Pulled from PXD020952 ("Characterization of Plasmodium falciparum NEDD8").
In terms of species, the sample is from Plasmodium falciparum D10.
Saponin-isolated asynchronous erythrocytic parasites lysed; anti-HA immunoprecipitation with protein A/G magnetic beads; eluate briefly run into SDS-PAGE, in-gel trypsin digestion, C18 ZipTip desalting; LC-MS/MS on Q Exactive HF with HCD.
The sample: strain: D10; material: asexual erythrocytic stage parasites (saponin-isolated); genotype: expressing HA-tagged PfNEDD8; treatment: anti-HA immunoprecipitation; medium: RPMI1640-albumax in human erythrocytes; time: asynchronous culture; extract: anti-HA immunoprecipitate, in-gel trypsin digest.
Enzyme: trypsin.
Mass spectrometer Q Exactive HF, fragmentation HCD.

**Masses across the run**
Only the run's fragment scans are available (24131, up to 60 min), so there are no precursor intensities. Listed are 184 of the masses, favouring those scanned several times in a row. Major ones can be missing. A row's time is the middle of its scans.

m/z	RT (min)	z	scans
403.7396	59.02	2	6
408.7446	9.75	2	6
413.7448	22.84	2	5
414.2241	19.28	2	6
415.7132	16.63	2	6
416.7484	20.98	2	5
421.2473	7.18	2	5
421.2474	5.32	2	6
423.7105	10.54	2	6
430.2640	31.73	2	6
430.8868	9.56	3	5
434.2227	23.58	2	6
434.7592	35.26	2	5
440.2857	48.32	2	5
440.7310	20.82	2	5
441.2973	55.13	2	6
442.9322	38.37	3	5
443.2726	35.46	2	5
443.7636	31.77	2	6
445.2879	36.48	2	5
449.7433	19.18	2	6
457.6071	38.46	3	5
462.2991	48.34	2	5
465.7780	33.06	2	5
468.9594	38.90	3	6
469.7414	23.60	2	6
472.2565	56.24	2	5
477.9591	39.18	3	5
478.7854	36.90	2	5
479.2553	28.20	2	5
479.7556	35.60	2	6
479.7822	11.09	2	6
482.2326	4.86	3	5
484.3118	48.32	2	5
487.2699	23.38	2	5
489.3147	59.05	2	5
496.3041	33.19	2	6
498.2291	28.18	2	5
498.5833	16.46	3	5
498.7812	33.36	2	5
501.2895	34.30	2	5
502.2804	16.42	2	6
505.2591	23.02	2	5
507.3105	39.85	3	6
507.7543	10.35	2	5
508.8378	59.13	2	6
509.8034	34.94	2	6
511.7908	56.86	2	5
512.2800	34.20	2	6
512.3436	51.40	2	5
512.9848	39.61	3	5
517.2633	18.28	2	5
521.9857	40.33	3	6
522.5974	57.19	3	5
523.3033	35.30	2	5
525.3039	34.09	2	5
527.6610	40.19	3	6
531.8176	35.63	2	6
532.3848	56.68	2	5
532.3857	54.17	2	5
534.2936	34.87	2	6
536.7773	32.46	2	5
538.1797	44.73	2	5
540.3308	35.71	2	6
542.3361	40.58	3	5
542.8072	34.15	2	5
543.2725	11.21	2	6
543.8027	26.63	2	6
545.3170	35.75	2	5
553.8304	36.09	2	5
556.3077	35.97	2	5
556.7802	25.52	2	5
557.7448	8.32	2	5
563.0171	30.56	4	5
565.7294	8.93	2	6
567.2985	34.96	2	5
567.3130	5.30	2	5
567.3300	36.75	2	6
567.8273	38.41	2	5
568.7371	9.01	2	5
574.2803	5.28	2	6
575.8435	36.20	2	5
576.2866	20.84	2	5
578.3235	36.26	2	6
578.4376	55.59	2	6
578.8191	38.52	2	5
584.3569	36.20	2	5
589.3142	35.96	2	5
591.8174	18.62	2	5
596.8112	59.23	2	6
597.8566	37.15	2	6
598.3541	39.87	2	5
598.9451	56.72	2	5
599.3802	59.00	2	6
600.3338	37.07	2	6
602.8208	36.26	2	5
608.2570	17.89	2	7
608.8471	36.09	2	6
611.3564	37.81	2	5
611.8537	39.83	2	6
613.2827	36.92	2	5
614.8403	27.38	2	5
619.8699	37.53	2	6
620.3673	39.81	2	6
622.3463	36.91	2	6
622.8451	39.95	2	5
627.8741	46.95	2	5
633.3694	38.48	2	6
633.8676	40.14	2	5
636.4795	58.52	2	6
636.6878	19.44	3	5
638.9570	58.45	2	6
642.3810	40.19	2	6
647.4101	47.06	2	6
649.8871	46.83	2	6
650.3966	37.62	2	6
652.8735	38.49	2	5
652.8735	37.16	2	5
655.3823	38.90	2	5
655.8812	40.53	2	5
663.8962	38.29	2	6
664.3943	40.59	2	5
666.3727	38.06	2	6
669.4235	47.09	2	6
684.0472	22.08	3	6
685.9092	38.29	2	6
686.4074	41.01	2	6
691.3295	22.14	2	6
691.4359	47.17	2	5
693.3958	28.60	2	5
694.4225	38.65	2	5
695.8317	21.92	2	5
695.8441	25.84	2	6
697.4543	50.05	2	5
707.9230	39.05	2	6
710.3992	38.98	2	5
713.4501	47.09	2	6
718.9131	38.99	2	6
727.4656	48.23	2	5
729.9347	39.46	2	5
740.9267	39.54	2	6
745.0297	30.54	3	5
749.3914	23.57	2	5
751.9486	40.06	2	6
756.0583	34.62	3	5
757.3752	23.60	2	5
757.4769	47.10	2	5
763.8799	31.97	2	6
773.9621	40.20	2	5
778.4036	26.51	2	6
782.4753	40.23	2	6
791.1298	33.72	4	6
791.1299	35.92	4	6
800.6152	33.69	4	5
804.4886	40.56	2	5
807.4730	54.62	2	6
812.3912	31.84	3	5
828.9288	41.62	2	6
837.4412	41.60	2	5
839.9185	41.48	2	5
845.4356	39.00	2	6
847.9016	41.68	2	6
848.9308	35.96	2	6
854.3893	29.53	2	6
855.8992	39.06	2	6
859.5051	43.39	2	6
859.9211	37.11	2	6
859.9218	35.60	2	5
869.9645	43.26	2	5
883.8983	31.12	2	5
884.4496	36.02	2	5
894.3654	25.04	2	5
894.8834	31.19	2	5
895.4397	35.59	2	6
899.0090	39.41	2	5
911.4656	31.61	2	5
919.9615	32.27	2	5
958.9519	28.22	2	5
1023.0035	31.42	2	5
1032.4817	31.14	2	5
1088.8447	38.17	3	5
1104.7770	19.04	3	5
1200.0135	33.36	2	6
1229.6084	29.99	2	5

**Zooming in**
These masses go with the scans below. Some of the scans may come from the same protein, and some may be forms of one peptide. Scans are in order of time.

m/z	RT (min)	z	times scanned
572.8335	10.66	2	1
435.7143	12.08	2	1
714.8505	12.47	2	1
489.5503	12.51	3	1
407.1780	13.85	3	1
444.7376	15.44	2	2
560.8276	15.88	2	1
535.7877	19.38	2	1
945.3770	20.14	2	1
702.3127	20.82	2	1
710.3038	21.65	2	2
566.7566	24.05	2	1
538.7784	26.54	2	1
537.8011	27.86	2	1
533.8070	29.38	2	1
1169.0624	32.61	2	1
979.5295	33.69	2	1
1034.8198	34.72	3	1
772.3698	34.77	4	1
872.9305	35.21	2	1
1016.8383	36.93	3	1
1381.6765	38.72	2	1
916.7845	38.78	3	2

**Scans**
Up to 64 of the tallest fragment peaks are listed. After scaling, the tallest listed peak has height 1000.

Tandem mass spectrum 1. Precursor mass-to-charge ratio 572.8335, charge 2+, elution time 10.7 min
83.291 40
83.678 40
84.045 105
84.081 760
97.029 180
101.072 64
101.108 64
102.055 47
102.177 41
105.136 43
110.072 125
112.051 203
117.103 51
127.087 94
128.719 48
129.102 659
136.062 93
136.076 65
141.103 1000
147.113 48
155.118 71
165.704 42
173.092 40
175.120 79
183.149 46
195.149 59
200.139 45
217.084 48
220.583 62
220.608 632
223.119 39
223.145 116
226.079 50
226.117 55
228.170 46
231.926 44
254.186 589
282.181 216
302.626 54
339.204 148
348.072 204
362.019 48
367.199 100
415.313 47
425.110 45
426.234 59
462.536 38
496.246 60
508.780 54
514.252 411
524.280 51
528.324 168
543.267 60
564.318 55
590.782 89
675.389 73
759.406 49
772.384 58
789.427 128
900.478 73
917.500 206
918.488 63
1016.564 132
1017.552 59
Putative IDs:
1. KVQNFPQRK, probable
From: Ag15 protein (Ag15, Q9U935)
Fragment matches: K-NH3 immonium (84.081), y1-H2O (129.102), y7 (917.500), y4 (528.324), b3-NH3 (339.204), y8 (1016.564), y6 (789.427), Q-NH3 immonium (84.045), y5 (675.389), y7-NH3 (900.478), Q immonium (101.072), a1 (101.108), p-NH3^2+ (564.318), y8^2+ (508.780), y1 (147.113), b2 (228.170)

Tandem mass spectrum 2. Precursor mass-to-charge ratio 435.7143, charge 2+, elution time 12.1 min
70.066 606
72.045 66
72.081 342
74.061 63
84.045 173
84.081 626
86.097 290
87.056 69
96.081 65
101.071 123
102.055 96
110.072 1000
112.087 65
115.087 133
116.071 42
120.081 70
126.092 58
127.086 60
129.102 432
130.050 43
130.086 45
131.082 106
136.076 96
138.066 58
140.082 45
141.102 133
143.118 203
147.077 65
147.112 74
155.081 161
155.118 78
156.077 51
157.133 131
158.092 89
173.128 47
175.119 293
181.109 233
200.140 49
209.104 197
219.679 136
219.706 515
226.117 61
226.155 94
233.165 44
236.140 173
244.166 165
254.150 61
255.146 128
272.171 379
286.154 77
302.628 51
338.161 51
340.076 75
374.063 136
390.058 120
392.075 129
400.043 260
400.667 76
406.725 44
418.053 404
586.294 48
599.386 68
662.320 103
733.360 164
Putative IDs:
1. HAFNEPR, probable
From: 60S ribosomal protein L7, putative (PF3D7_0307200, O97250)
Fragment matches: H immonium (110.072), P immonium (70.066), y2 (272.171), y1 (175.119), a2 (181.109), b2 (209.104), E-H2O immonium (84.045), y6 (733.360), y2-NH3 (255.146), y5 (662.320), E immonium (102.055), y1-NH3 (158.092), F immonium (120.081), N immonium (87.056), R-NH3 immonium (112.087), b3-H2O (338.161)

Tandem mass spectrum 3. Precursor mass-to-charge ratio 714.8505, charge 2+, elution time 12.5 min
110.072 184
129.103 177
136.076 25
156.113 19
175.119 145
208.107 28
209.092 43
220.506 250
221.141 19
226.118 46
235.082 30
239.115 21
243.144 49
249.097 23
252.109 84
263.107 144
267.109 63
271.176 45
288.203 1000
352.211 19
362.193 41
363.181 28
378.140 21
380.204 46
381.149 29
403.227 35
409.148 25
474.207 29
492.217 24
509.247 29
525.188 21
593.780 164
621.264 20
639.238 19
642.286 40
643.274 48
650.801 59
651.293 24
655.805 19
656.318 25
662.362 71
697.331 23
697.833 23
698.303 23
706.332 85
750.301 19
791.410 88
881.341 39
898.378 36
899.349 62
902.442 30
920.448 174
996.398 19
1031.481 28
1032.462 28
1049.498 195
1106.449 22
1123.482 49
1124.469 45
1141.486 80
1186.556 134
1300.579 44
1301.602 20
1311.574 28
Putative IDs:
1. KNHEEEMKDLR, confident
Fragment matches: y2 (288.203), y8 (1049.498), H immonium (110.072), y7 (920.448), y9^2+ (593.780), y1 (175.119), y9 (1186.556), y6 (791.410), p-NH3^2+ (706.332), internal NH (252.109), b9 (1141.486), y5 (662.362), internal HE (267.109), y10^2+ (650.801), b9-H2O (1123.482), b2 (243.144), b3 (380.204), b2-NH3 (226.118), y2-NH3 (271.176), b9-NH3 (1124.469), y10 (1300.579), b3-H2O (362.193), y10-NH3^2+ (642.286), b7-NH3 (881.341), b7 (898.378), y3 (403.227), y7-H2O (902.442), internal NHE (381.149), b4 (509.247), y8-NH3 (1032.462), y8-H2O (1031.481), b3-NH3 (363.181), b4-NH3 (492.217), internal HE-H2O (249.097), internal HE-CO (239.115), b5-NH3 (621.264), b6-NH3 (750.301), a3 (352.211)

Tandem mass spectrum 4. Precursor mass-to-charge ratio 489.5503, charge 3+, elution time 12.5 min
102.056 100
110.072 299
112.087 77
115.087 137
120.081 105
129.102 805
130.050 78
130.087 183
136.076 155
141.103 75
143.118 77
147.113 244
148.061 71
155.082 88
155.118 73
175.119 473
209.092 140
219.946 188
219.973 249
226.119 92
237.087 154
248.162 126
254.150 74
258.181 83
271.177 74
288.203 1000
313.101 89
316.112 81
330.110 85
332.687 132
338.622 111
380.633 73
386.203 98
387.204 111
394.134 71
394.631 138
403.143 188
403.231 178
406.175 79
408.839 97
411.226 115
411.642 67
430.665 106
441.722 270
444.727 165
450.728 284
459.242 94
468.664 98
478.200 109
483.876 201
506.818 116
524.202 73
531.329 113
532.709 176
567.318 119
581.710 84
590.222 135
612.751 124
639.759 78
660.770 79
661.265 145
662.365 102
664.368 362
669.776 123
Relative to scan 3, the neutral mass is about 37.94 Da heavier. Recurring here: that scan's y1, y2, y3 and y5. Moved by the same mass, divided by the ion's charge: that scan's y9^2+ to 612.751, y10^2+ to 669.776.
Putative IDs:
1. KNHEEEMKDLR with a calcium ion in place of two protons (+37.947 Da); the site is not settled, probable
Fragment matches: y2 (288.203), y1 (175.119), H immonium (110.072), p-NH3^3+ (483.876), b6^2+ (403.143), y3 (403.231), b8^2+ (532.709), y10-NH3^2+ (661.265), b6-NH3^2+ (394.631), b9^2+ (590.222), y9^2+ (612.751), y10^2+ (669.776), y4 (531.329), b5^2+ (338.622), y6-H2O^2+ (387.204), y5 (662.365), E immonium (102.056), y3-NH3 (386.203), b7^2+ (468.664), y9^3+ (408.839), b2-NH3 (226.119), b5-NH3^2+ (330.110), b9-NH3^2+ (581.710), y10-H2O^2+ (660.770), R-NH3 immonium (112.087), y2-NH3 (271.177), b8-NH3^2+ (524.202), b6-H2O^2+ (394.134)

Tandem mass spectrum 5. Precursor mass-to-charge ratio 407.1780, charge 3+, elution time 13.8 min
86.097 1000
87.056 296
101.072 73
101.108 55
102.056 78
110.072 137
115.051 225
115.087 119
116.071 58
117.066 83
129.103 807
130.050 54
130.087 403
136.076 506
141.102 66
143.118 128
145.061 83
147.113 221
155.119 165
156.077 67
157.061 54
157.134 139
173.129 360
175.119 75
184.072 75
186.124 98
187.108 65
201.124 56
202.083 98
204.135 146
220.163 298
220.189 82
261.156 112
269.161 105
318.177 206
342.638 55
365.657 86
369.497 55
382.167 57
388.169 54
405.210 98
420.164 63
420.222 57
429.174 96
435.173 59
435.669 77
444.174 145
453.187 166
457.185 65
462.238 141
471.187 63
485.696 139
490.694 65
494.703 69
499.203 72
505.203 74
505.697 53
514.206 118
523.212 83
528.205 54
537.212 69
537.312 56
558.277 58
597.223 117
Putative IDs:
1. [+57.0215]-GSLHMDNM[+15.9949]NK, possible
2. [+57.0215]-GSLHM[+15.9949]DNMNK, unlikely
3. YTQWYC[+57.0215]GGGK, unlikely
From: Chorein N-terminal domain-containing protein (PF3D7_0522400, C0H4F8), if the peptide is right
Fragment matches for the leading candidate: L/I immonium (86.097), y1-H2O (129.103), y1-NH3 (130.087), a1 (87.056), b1 (115.051), y1 (147.113), y7^2+ (453.187), y7-H2O^2+ (444.174), H immonium (110.072), y2 (261.156), b2 (202.083), b2-H2O (184.072), y4-NH3 (505.203), b9^2+ (537.212), b8-H2O^2+ (471.187), K immonium (101.108), b9-H2O^2+ (528.205)

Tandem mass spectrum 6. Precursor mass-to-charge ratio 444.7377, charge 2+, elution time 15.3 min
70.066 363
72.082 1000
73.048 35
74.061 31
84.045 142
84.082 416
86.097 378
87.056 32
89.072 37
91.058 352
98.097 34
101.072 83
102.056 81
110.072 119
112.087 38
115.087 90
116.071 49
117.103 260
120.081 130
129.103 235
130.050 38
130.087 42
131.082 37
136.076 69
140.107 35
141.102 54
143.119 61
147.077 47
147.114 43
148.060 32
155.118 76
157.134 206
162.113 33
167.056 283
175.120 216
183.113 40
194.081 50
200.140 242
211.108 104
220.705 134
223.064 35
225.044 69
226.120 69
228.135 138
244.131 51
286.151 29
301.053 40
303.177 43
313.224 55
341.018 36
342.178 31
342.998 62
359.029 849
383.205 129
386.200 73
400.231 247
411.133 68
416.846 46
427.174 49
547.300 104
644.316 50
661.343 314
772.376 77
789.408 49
Putative IDs:
1. VQNFPQR, confident
From: Ag15 protein (Ag15, Q9U935)
Fragment matches: V immonium (72.082), P immonium (70.066), y5 (661.343), y3 (400.231), a2 (200.140), y1 (175.120), Q-NH3 immonium (84.045), b2 (228.135), F immonium (120.081), y3-NH3 (383.205), y4 (547.300), b2-NH3 (211.108), Q immonium (101.072), y6-NH3 (772.376), y5-NH3 (644.316), y6 (789.408), y2 (303.177), R-NH3 immonium (112.087), N immonium (87.056), b3 (342.178), y2-NH3 (286.151)

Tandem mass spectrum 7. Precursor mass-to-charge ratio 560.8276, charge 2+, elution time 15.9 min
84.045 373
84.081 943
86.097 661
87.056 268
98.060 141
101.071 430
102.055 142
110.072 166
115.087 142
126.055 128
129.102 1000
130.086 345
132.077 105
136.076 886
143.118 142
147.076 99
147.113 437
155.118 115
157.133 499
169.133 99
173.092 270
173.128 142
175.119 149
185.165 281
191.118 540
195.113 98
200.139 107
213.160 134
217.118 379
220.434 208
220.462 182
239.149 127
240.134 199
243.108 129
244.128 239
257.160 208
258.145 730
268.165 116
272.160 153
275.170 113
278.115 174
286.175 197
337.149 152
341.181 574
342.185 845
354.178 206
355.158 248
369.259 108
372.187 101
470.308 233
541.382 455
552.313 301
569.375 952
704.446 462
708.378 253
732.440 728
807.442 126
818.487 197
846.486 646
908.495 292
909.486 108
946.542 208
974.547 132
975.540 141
Putative IDs:
1. RVLTVYNQK, confident
From: Ag15 protein (Ag15, Q9U935)
Fragment matches: y1-H2O (129.102), b5 (569.375), K-NH3 immonium (84.081), Y immonium (136.076), y2-NH3 (258.145), b6 (732.440), L/I immonium (86.097), b7 (846.486), a6 (704.446), a5 (541.382), y1 (147.113), Q immonium (101.071), Q-NH3 immonium (84.045), y1-NH3 (130.086), p-NH3^2+ (552.313), N immonium (87.056), b4 (470.308), y2-H2O (257.160), y8-H2O (946.542), a7 (818.487), b8 (974.547), b2-NH3 (239.149), y2 (275.170), b3 (369.259), y3-NH3 (372.187)

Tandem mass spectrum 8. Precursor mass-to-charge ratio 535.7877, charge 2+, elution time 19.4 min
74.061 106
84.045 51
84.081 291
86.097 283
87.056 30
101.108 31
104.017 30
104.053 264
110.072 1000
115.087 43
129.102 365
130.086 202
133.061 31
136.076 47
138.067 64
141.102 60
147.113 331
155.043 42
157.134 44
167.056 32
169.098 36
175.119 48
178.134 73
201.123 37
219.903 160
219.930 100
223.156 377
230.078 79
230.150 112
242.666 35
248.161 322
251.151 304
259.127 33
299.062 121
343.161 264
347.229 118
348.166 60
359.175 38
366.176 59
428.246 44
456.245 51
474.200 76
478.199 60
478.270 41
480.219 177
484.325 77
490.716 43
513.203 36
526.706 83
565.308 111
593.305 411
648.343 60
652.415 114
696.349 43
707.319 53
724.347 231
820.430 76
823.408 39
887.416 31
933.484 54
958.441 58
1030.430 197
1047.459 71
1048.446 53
Putative IDs:
1. HLDNLMVTK, confident
From: phosphatidylinositol 3-kinase (PF3D7_0515300, Q8I3V5)
Fragment matches: H immonium (110.072), b5 (593.305), a2 (223.156), y1-H2O (129.102), y1 (147.113), y2 (248.161), b2 (251.151), K-NH3 immonium (84.081), L/I immonium (86.097), internal LDN (343.161), M immonium (104.053), b6 (724.347), y1-NH3 (130.086), b4 (480.219), y3 (347.229), y2-H2O (230.150), a5 (565.308), T immonium (74.061), internal DN (230.078), y7 (820.430), internal DNLM (474.200), b3-H2O (348.166), b3 (366.176), b6-NH3 (707.319), internal LDNL (456.245), a6 (696.349), y4 (478.270), b7 (823.408), internal NLM (359.175), internal VT (201.123), K immonium (101.108), N immonium (87.056)

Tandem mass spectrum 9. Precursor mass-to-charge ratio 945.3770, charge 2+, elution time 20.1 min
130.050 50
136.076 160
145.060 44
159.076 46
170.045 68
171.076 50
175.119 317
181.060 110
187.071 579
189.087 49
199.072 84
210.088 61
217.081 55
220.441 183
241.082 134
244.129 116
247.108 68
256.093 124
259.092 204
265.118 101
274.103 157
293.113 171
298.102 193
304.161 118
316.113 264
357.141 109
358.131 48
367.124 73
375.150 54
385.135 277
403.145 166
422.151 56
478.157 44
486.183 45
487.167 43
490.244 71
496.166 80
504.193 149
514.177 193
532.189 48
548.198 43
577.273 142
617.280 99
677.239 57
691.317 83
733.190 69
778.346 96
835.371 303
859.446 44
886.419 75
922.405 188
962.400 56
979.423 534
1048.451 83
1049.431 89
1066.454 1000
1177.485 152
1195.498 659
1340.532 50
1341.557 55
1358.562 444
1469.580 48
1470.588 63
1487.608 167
Putative IDs:
1. ESGEEYESGSGSNSWER, confident
Fragment matches: y10 (1066.454), y11 (1195.498), internal GE (187.071), y9 (979.423), y12 (1358.562), y1 (175.119), y7 (835.371), b4-H2O (385.135), internal GEE (316.113), internal EE (259.092), b5-H2O (514.177), internal GEE-H2O (298.102), y8 (922.405), internal EY (293.113), y13 (1487.608), b4 (403.145), Y immonium (136.076), b3 (274.103), y11-H2O (1177.485), a5 (504.193), y4 (577.273), internal EE-H2O (241.082), b3-H2O (256.093), y2 (304.161), internal EY-CO (265.118), y6 (778.346), y10-NH3 (1049.431), b2-H2O (199.072), y5 (691.317), y10-H2O (1048.451), y3 (490.244), y13-NH3 (1470.588), b6-H2O (677.239), y9-NH3 (962.400), b2 (217.081), a4 (375.150), a2 (189.087), b5 (532.189), y13-H2O (1469.580), internal GE-CO (159.076), internal SG (145.060)

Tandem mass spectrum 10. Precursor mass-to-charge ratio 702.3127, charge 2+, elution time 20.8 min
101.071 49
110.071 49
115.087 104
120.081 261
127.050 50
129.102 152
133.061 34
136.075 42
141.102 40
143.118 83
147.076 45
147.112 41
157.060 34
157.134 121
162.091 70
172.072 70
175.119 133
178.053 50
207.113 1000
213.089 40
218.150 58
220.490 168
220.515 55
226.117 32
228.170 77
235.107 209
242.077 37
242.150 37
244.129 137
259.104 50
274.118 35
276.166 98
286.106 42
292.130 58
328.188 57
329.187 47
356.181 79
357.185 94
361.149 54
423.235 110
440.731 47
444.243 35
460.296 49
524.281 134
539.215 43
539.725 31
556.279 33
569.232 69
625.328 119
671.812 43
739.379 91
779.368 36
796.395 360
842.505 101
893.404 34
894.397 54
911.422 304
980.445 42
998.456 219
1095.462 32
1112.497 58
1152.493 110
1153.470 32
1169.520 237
Putative IDs:
1. SFGNSN[+0.9840]GNTTFTR, confident
From: FoP domain-containing protein, putative (PF3D7_0519700, C0H4F1)
Fragment matches: a2 (207.113), y7 (796.395), y8 (911.422), F immonium (120.081), y11 (1169.520), y9 (998.456), b2 (235.107), y4 (524.281), y1 (175.119), y5 (625.328), y11-NH3 (1152.493), y3 (423.235), y2 (276.166), y6 (739.379), internal GN (172.072), b3 (292.130), y10 (1112.497), y8-NH3 (894.397), internal GNS (259.104), y9-H2O (980.445), y7-NH3 (779.368), b3-H2O (274.118), y8-H2O (893.404), y10-NH3 (1095.462)

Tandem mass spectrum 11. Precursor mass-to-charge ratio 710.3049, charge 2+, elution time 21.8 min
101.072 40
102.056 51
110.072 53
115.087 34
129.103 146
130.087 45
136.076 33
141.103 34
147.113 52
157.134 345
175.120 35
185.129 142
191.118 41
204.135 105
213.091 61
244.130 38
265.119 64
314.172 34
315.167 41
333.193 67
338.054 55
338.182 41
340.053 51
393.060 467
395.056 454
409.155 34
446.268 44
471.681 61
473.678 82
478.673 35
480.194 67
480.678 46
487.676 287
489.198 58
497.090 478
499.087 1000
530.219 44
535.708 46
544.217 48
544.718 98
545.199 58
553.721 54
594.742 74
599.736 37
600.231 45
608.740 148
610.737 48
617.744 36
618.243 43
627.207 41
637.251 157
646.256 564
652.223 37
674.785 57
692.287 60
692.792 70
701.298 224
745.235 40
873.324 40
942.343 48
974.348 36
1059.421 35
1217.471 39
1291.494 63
Putative IDs:
1. ALEESNYELEGK and a potassium ion in place of a proton (+37.956 Da), position not fixed by the fragments, likely
Fragment matches: a2 (157.134), p-H2O^2+ (701.298), y1-H2O (129.103), b2 (185.129), y2 (204.135), y9-H2O^2+ (544.718), y11^2+ (674.785), y9^2+ (553.721), y1 (147.113), E immonium (102.056), y1-NH3 (130.087), y4 (446.268), y10^2+ (618.243), y3-H2O (315.167), y10-H2O (1217.471), b8 (974.348), b3 (314.172), Y immonium (136.076)

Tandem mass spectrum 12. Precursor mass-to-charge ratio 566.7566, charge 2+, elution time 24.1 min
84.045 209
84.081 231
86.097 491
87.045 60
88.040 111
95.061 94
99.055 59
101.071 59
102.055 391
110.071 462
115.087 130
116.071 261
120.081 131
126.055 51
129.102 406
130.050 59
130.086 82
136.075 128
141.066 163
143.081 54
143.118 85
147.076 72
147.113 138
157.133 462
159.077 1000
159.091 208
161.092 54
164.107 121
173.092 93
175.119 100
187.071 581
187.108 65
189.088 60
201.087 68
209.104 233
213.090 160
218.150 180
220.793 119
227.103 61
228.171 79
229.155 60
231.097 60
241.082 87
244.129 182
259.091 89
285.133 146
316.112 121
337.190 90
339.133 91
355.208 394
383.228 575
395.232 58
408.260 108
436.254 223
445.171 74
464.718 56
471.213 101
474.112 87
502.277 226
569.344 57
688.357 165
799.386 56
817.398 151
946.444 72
Putative IDs:
1. WEKPFEM[+15.9949]K with a sodium ion in place of a proton (+21.982 Da) (unlocalised), unlikely
From: Alpha-1-antiproteinase (SERPINA1, P34955, Bos taurus), a common contaminant, if the peptide is right
Fragment matches: y1-H2O (129.102), E immonium (102.055), K-NH3 immonium (84.081), E-H2O immonium (84.045), W immonium (159.091), b5 (688.357), y6 (817.398), y1 (147.113), F immonium (120.081), y1-NH3 (130.086), y3 (445.171), y7 (946.444), y6-H2O (799.386), y7-H2O^2+ (464.718)

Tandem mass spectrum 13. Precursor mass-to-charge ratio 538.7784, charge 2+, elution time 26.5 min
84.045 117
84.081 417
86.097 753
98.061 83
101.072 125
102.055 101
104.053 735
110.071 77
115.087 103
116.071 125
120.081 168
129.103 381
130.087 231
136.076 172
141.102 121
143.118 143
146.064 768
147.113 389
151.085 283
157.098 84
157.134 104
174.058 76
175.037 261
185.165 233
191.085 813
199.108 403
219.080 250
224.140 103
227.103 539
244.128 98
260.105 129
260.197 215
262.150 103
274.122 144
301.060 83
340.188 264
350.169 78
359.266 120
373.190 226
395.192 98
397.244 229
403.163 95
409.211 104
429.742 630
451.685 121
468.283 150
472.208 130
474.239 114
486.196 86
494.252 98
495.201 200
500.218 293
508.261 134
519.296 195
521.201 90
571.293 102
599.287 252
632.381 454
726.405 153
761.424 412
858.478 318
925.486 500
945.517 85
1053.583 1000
Putative IDs:
1. MSPELC[+57.0215]VLK, confident
From: phosphatidylinositol 3-kinase (PF3D7_0515300, Q8I3V5)
Fragment matches: a2 (191.085), L/I immonium (86.097), M immonium (104.053), y7^2+ (429.742), y5 (632.381), K-NH3 immonium (84.081), y6 (761.424), y1 (147.113), y1-H2O (129.103), y7 (858.478), internal PELC[+57.0215] (500.218), internal PEL (340.188), internal PELC[+57.0215]V (599.287), b2 (219.080), y1-NH3 (130.087), internal LC[+57.0215]V (373.190), y2 (260.197), y4 (519.296), y3 (359.266), E-H2O immonium (84.045), E immonium (102.055), internal ELC[+57.0215] (403.163), y8 (945.517)

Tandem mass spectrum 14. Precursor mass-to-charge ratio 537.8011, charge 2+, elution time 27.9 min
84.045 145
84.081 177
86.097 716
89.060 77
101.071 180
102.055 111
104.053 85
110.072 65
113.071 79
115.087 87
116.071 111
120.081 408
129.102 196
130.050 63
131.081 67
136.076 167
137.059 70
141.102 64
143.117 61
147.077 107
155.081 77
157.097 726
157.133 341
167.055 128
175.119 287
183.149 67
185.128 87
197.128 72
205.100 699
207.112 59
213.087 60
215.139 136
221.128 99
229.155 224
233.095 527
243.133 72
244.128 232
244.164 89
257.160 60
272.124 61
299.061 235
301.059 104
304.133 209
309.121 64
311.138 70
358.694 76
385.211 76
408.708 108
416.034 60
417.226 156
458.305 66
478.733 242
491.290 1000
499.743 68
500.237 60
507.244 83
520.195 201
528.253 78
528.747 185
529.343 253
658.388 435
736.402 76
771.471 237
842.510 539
Putative IDs:
1. TMAIEAAIVR, confident
From: Cullin-1, putative (PF3D7_0811000, Q8IAU5)
Fragment matches: L/I immonium (86.097), a2 (205.100), y8 (842.510), b2 (233.095), y6 (658.388), y1 (175.119), y5 (529.343), y7 (771.471), b3 (304.133), E-H2O immonium (84.045), E immonium (102.055), M immonium (104.053), b5-H2O (528.253), internal AIEA (385.211), y4 (458.305), internal EAA (272.124), y2-NH3 (257.160)

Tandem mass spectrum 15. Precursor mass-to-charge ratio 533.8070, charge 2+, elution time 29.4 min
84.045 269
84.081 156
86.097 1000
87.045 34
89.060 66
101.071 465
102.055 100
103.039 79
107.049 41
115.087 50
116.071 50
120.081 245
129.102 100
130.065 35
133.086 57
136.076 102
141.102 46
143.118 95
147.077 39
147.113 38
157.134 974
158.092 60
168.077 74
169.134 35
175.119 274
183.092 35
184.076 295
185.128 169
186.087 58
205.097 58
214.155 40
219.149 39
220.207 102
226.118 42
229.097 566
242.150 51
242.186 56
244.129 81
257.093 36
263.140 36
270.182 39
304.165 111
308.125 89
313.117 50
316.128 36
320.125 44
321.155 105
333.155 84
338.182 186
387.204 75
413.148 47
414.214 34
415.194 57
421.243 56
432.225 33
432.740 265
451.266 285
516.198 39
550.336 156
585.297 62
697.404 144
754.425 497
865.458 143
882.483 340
Putative IDs:
1. AIQGFVIYR, confident
From: Ribosomal protein L15 (PF3D7_0415900, C0H4A6)
Fragment matches: L/I immonium (86.097), a2 (157.134), y6 (754.425), Q immonium (101.071), y7 (882.483), y3 (451.266), y1 (175.119), Q-NH3 immonium (84.045), F immonium (120.081), y2 (338.182), b2 (185.128), y4 (550.336), y5 (697.404), y7-NH3 (865.458), internal GFV (304.165), y2-NH3 (321.155), Y immonium (136.076), internal QGF (333.155), y1-NH3 (158.092), internal GF (205.097), internal QG (186.087), internal IQ (242.150), internal IQ-CO (214.155), internal QGFV (432.225)

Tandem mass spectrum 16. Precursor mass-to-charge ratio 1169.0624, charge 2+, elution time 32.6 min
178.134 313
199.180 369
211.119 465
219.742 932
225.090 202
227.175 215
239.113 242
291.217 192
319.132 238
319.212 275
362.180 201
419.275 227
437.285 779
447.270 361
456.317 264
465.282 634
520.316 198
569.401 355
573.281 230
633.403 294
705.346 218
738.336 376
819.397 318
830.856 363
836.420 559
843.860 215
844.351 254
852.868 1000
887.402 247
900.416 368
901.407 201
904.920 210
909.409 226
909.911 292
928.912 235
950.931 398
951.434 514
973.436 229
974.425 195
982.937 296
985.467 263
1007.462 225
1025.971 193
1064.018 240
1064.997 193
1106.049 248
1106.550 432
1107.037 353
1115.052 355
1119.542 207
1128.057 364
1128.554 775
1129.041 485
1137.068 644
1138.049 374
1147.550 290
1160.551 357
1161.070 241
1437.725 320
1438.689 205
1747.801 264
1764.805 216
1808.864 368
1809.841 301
Putative IDs:
1. IITHPNFNGNTLDNDIM[+15.9949]LIK, carrying a calcium ion in place of two protons (+37.947 Da) at an undetermined site, possible
From: Trypsin (P00761, Sus scrofa), a common contaminant, if the peptide is right
Fragment matches: b15^2+ (852.868), a4 (437.285), p-CH4SO^2+ (1137.068), b4 (465.282), y7-CH4SO (836.420), a2 (199.180), y7 (900.416), b4-H2O (447.270), p-NH3^2+ (1160.551), y5-CH4SO (569.401), b13 (1437.725), y5 (633.403), b16^2+ isotope (909.911), y4-CH4SO (456.317), b15-NH3^2+ (844.351), b16^2+ (909.409), b2 (227.175), b15-H2O^2+ (843.860), y4 (520.316)

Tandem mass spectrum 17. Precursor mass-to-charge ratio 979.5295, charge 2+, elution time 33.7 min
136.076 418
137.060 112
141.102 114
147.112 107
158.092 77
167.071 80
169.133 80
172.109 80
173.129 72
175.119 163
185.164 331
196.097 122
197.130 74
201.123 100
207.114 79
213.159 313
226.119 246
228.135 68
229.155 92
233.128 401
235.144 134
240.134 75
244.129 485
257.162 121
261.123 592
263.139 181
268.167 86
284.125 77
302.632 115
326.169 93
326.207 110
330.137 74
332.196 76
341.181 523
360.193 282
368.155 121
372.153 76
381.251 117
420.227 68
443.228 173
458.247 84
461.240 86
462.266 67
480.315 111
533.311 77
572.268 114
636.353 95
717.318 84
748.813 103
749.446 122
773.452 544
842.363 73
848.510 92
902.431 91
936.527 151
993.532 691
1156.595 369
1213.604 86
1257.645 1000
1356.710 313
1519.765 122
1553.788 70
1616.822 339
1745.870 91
Putative IDs:
1. IVEPYVTYGYPTLSTVR, probable
From: 60S ribosomal protein L7, putative (PF3D7_0307200, O97250)
Fragment matches: y11 (1257.645), y9 (993.532), internal PY (261.123), y7 (773.452), Y immonium (136.076), internal PY-CO (233.128), y10 (1156.595), y14 (1616.822), a2 (185.164), y12 (1356.710), b2 (213.159), internal PYV (360.193), internal YV (263.139), y1 (175.119), internal YV-CO (235.144), y13 (1519.765), y2-NH3 (257.162), internal VT (201.123), internal VEP (326.169), y15 (1745.870), internal PYVT (461.240), y1-NH3 (158.092), internal VT-CO (173.129), y4 (462.266)

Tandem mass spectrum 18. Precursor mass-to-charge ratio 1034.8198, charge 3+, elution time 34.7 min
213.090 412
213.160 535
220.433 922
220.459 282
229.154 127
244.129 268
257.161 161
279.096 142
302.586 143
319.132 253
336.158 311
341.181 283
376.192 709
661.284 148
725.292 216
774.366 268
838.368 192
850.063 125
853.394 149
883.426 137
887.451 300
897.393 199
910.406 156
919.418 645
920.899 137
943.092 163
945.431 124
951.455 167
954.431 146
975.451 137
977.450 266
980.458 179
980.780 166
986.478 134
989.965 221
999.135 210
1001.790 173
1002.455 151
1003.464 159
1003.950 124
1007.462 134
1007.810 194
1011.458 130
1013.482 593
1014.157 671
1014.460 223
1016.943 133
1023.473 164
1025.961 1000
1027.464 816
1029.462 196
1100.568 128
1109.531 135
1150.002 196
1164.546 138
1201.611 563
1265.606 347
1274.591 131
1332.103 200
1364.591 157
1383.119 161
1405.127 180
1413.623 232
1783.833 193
Putative IDs:
1. VLYDAEISQIHQSVTDTNVILSM[+15.9949]DNSR, carrying a potassium ion in place of a proton (+37.956 Da) at an undetermined site, possible
Fragment matches: y3 (376.192), b16^2+ (919.418), p-CH4SO^3+ (1013.482), y11-CH4SO (1201.611), b2 (213.160), y11 (1265.606), y8-CH4SO (887.451), y7-CH4SO (774.366), y6 (725.292), y20^2+ (1150.002), y7 (838.368), y26^3+ (1001.790), y8 (951.455), b16-H2O^2+ (910.406), y6-CH4SO (661.284), y10 (1164.546), y10-CH4SO (1100.568)

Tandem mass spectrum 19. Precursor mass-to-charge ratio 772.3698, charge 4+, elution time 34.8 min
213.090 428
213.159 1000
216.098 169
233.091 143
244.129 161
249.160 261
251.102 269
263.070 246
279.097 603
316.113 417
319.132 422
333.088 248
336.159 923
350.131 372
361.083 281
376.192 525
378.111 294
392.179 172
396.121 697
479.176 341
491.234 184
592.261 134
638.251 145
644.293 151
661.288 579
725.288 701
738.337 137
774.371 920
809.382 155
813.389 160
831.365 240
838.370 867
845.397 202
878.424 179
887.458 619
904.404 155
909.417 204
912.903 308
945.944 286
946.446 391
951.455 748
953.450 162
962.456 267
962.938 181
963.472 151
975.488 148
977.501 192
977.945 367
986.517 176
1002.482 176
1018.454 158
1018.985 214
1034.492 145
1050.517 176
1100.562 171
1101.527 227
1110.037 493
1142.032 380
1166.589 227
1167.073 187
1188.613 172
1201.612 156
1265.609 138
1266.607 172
Putative IDs:
1. VLYDAEISQIHQSVTDTNVILSM[+15.9949]DNSR plus a sodium ion in place of a proton (+21.982 Da), site not determined, probable
Fragment matches: b2 (213.159), y7-CH4SO (774.371), y7 (838.370), y8 (951.455), y6 (725.288), y8-CH4SO (887.458), y6-CH4SO (661.288), y3 (376.192), y20-CH4SO^2+ (1110.037), internal DAE (316.113), y17-CH4SO^2+ isotope (946.446), y20^2+ (1142.032), internal YDA (350.131), y17^2+ (977.945), internal YDAE (479.176), y17-CH4SO^2+ (945.944), b18^2+ (1018.985), y16^2+ (909.417), y15^2+ (845.397), y9-CH4SO (986.517), y9 (1050.517), b9-NH3 (1002.482), internal LYD (392.179), y11 isotope (1266.607), y10-CH4SO (1100.562), b17-NH3^2+ (953.450), y15-CH4SO^2+ (813.389), y11-CH4SO (1201.612), y5 (638.251), y18^2+ (1034.492), y11 (1265.609)

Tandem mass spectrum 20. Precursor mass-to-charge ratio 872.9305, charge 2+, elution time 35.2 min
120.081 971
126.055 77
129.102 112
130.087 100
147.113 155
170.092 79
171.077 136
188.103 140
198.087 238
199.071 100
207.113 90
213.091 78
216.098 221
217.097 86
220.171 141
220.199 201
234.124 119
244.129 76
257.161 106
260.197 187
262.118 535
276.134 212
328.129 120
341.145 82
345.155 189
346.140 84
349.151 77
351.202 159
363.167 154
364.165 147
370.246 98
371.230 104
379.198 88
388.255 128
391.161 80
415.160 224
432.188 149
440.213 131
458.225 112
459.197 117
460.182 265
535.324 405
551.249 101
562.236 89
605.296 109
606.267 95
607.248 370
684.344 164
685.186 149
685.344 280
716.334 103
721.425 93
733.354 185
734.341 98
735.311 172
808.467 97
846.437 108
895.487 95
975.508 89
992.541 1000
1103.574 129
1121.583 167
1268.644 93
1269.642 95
Putative IDs:
1. QSFNFEPSSSVFQIK, confident
From: Ubiquitin-like protein nedd8 homologue, putative (PF3D7_1313000, Q8IEI4)
Fragment matches: y9 (992.541), F immonium (120.081), internal FN (262.118), y4 (535.324), b5-NH3 (607.248), b4-NH3 (460.182), b2-H2O (198.087), b2 (216.098), internal FQ (276.134), b3-H2O (345.155), y2 (260.197), b6-H2O (735.311), y10 (1121.583), y1 (147.113), b3 (363.167), a2 (188.103), y10-H2O (1103.574), y3 (388.255), internal FN-CO (234.124), b4-H2O (459.197), y1-H2O (129.102), internal PSSSV (458.225), internal PSSSVF (605.296), y3-NH3 (371.230), y1-NH3 (130.087), b2-NH3 (199.071), y3-H2O (370.246), b5-H2O (606.267), y11 isotope (1269.642), y8 (895.487), y6 (721.425), y11 (1268.644), y9-NH3 (975.508), b3-NH3 (346.140), internal NFE (391.161), internal SFN (349.151)

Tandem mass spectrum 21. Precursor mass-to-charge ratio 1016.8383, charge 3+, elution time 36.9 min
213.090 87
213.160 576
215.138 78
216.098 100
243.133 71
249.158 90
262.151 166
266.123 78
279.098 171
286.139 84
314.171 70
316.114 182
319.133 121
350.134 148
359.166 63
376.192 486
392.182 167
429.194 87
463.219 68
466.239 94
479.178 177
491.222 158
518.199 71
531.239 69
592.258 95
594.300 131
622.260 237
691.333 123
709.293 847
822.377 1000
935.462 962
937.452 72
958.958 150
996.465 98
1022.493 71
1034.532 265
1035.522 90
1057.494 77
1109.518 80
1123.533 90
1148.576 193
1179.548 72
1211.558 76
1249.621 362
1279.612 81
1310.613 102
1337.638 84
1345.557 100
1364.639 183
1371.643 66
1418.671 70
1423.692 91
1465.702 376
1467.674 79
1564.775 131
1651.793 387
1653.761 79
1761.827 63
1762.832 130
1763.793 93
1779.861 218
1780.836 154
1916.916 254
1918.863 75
Compared with scan 19, the neutral mass is about 37.96 Da lighter. Recurring here: scan 19's b2 and y3. Shifted by that mass, divided by the ion's charge: that scan's y17^2+ to 958.958.
Putative IDs:
1. VLYDAEISQIHQSVTDTNVILSMDNSR, confident
Fragment matches: y7 (822.377), y8 (935.462), y6 (709.293), b2 (213.160), y3 (376.192), y15 (1651.793), y13 (1465.702), y11 (1249.621), y9 (1034.532), y17 (1916.916), y5 (622.260), y16 (1779.861), y10 (1148.576), y12 (1364.639), internal DAE (316.114), internal YDAE (479.178), internal YD (279.098), internal LYD (392.182), y2 (262.151), y4 (491.222), y17^2+ (958.958), internal YDA (350.134), y14 (1564.775), y16-NH3 (1762.832), b6 (691.333), internal SQ (216.098), internal SQIH (466.239), internal EI-CO (215.138), internal HQ (266.123), internal EI (243.133), internal AEI (314.171), y25^2+ (1418.671), internal LYDA (463.219), y16-H2O (1761.827), y3-NH3 (359.166)

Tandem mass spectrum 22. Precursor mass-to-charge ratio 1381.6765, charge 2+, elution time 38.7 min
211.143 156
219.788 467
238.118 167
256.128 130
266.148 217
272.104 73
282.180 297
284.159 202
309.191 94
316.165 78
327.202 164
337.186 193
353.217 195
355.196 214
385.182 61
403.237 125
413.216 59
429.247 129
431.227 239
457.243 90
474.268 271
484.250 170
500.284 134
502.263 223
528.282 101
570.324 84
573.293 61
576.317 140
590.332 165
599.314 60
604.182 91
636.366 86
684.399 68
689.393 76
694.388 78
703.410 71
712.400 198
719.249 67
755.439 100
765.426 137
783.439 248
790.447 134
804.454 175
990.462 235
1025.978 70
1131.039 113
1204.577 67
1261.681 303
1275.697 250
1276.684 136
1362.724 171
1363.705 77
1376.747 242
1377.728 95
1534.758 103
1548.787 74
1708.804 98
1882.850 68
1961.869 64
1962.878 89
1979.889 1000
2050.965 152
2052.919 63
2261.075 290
Putative IDs: none found

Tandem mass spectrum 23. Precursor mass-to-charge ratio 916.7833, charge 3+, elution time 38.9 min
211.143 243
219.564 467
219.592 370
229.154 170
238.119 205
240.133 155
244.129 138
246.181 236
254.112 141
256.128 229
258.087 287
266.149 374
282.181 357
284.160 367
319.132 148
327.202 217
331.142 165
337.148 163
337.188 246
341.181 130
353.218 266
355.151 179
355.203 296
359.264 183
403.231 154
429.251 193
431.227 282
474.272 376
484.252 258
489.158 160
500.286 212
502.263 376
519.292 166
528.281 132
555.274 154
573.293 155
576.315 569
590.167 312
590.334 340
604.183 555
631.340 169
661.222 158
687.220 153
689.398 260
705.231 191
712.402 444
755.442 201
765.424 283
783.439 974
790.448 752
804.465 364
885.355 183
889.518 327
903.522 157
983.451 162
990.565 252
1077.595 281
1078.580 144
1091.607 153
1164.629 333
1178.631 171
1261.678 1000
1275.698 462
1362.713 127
Putative IDs:
1. APSVFPLAPC[+57.0215]C[+57.0215]GDTPSSTVTLGC[+71.0371]LVK, likely
Fragment matches: b8 (783.439), y12 (1275.698), b7 (712.402), b5 (502.263), a5 (474.272), internal PSV-H2O (266.149), internal PSV (284.160), y7 (804.465), internal PLA (282.181), y5 (590.334), internal PC[+57.0215]C[+57.0215]GD (590.167), b4 (355.203), b8-H2O (765.424), internal PSVF (431.227), b5-H2O (484.252), b4-H2O (337.188), y2 (246.181), b3 (256.128), a4 (327.202), b3-H2O (238.119), a8 (755.442), internal FPLA (429.251), y3 (359.264), y11 (1178.631), y2-NH3 (229.154), y18^2+ (983.451), internal APC[+57.0215]C[+57.0215] (489.158), y8 (903.522), y10 (1091.607), internal PSVFP (528.281)

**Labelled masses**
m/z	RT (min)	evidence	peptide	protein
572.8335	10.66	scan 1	KVQNFPQRK	Ag15
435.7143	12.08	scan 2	HAFNEPR	60S ribosomal protein L7, putative (O97250)
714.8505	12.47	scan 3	KNHEEEMKDLR	-
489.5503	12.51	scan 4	KNHEEEMKDLR with a calcium ion in place of two protons (+37.947 Da); the site is not settled	-
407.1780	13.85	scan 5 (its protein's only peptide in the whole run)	[+57.0215]-GSLHMDNM[+15.9949]NK (uncertain)	Chorein N-terminal domain-containing protein (C0H4F8), if the peptide is right (rests on one peptide)
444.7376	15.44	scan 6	VQNFPQR	Ag15
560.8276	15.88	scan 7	RVLTVYNQK	Ag15
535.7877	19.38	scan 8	HLDNLMVTK	phosphatidylinositol 3-kinase (Q8I3V5)
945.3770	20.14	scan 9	ESGEEYESGSGSNSWER	-
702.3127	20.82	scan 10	SFGNSN[+0.9840]GNTTFTR	FoP domain-containing protein, putative (C0H4F1)
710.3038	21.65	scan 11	ALEESNYELEGK + a potassium ion in place of a proton (+37.956 Da) (site open) (uncertain)	-
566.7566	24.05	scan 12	WEKPFEM[+15.9949]K plus a sodium ion in place of a proton (+21.982 Da), site not determined (only a guess)	SERPINA1 of Bos taurus, a contaminant, if the peptide is right
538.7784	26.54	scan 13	MSPELC[+57.0215]VLK	phosphatidylinositol 3-kinase (Q8I3V5)
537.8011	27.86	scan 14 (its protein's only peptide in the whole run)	TMAIEAAIVR	Cullin-1, putative (Q8IAU5) (rests on one peptide)
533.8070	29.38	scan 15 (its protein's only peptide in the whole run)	AIQGFVIYR	Ribosomal protein L15 (C0H4A6) (rests on one peptide)
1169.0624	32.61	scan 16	IITHPNFNGNTLDNDIM[+15.9949]LIK plus a calcium ion in place of two protons (+37.947 Da), site not determined (only a guess)	Trypsin (P00761) of Sus scrofa, a contaminant, if the peptide is right
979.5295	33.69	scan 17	IVEPYVTYGYPTLSTVR	60S ribosomal protein L7, putative (O97250)
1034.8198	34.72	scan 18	VLYDAEISQIHQSVTDTNVILSM[+15.9949]DNSR and a potassium ion in place of a proton (+37.956 Da), position not fixed by the fragments (only a guess)	-
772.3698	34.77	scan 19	VLYDAEISQIHQSVTDTNVILSM[+15.9949]DNSR with a sodium ion in place of a proton (+21.982 Da) (unlocalised)	-
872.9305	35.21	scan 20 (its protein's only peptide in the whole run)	QSFNFEPSSSVFQIK	Ubiquitin-like protein nedd8 homologue, putative (Q8IEI4) (rests on one peptide)
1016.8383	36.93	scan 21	VLYDAEISQIHQSVTDTNVILSMDNSR	-
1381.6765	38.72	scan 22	unknown	-
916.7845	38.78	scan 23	APSVFPLAPC[+57.0215]C[+57.0215]GDTPSSTVTLGC[+71.0371]LVK (uncertain)	-

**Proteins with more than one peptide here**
- Scans 1, 6 and 7: 3 peptides of Ag15 protein (Ag15, Q9U935). These scans cover residues 55-63 and 109-117 of its 124 residues.
- Scans 2 and 17: 2 peptides of 60S ribosomal protein L7, putative (PF3D7_0307200, O97250). These scans cover residues 138-154 and 232-238 of its 257 residues.
- Scans 8 and 13: 2 peptides of phosphatidylinositol 3-kinase (PF3D7_0515300, Q8I3V5). These scans cover residues 1992-2000 and 2080-2088 of its 2133 residues.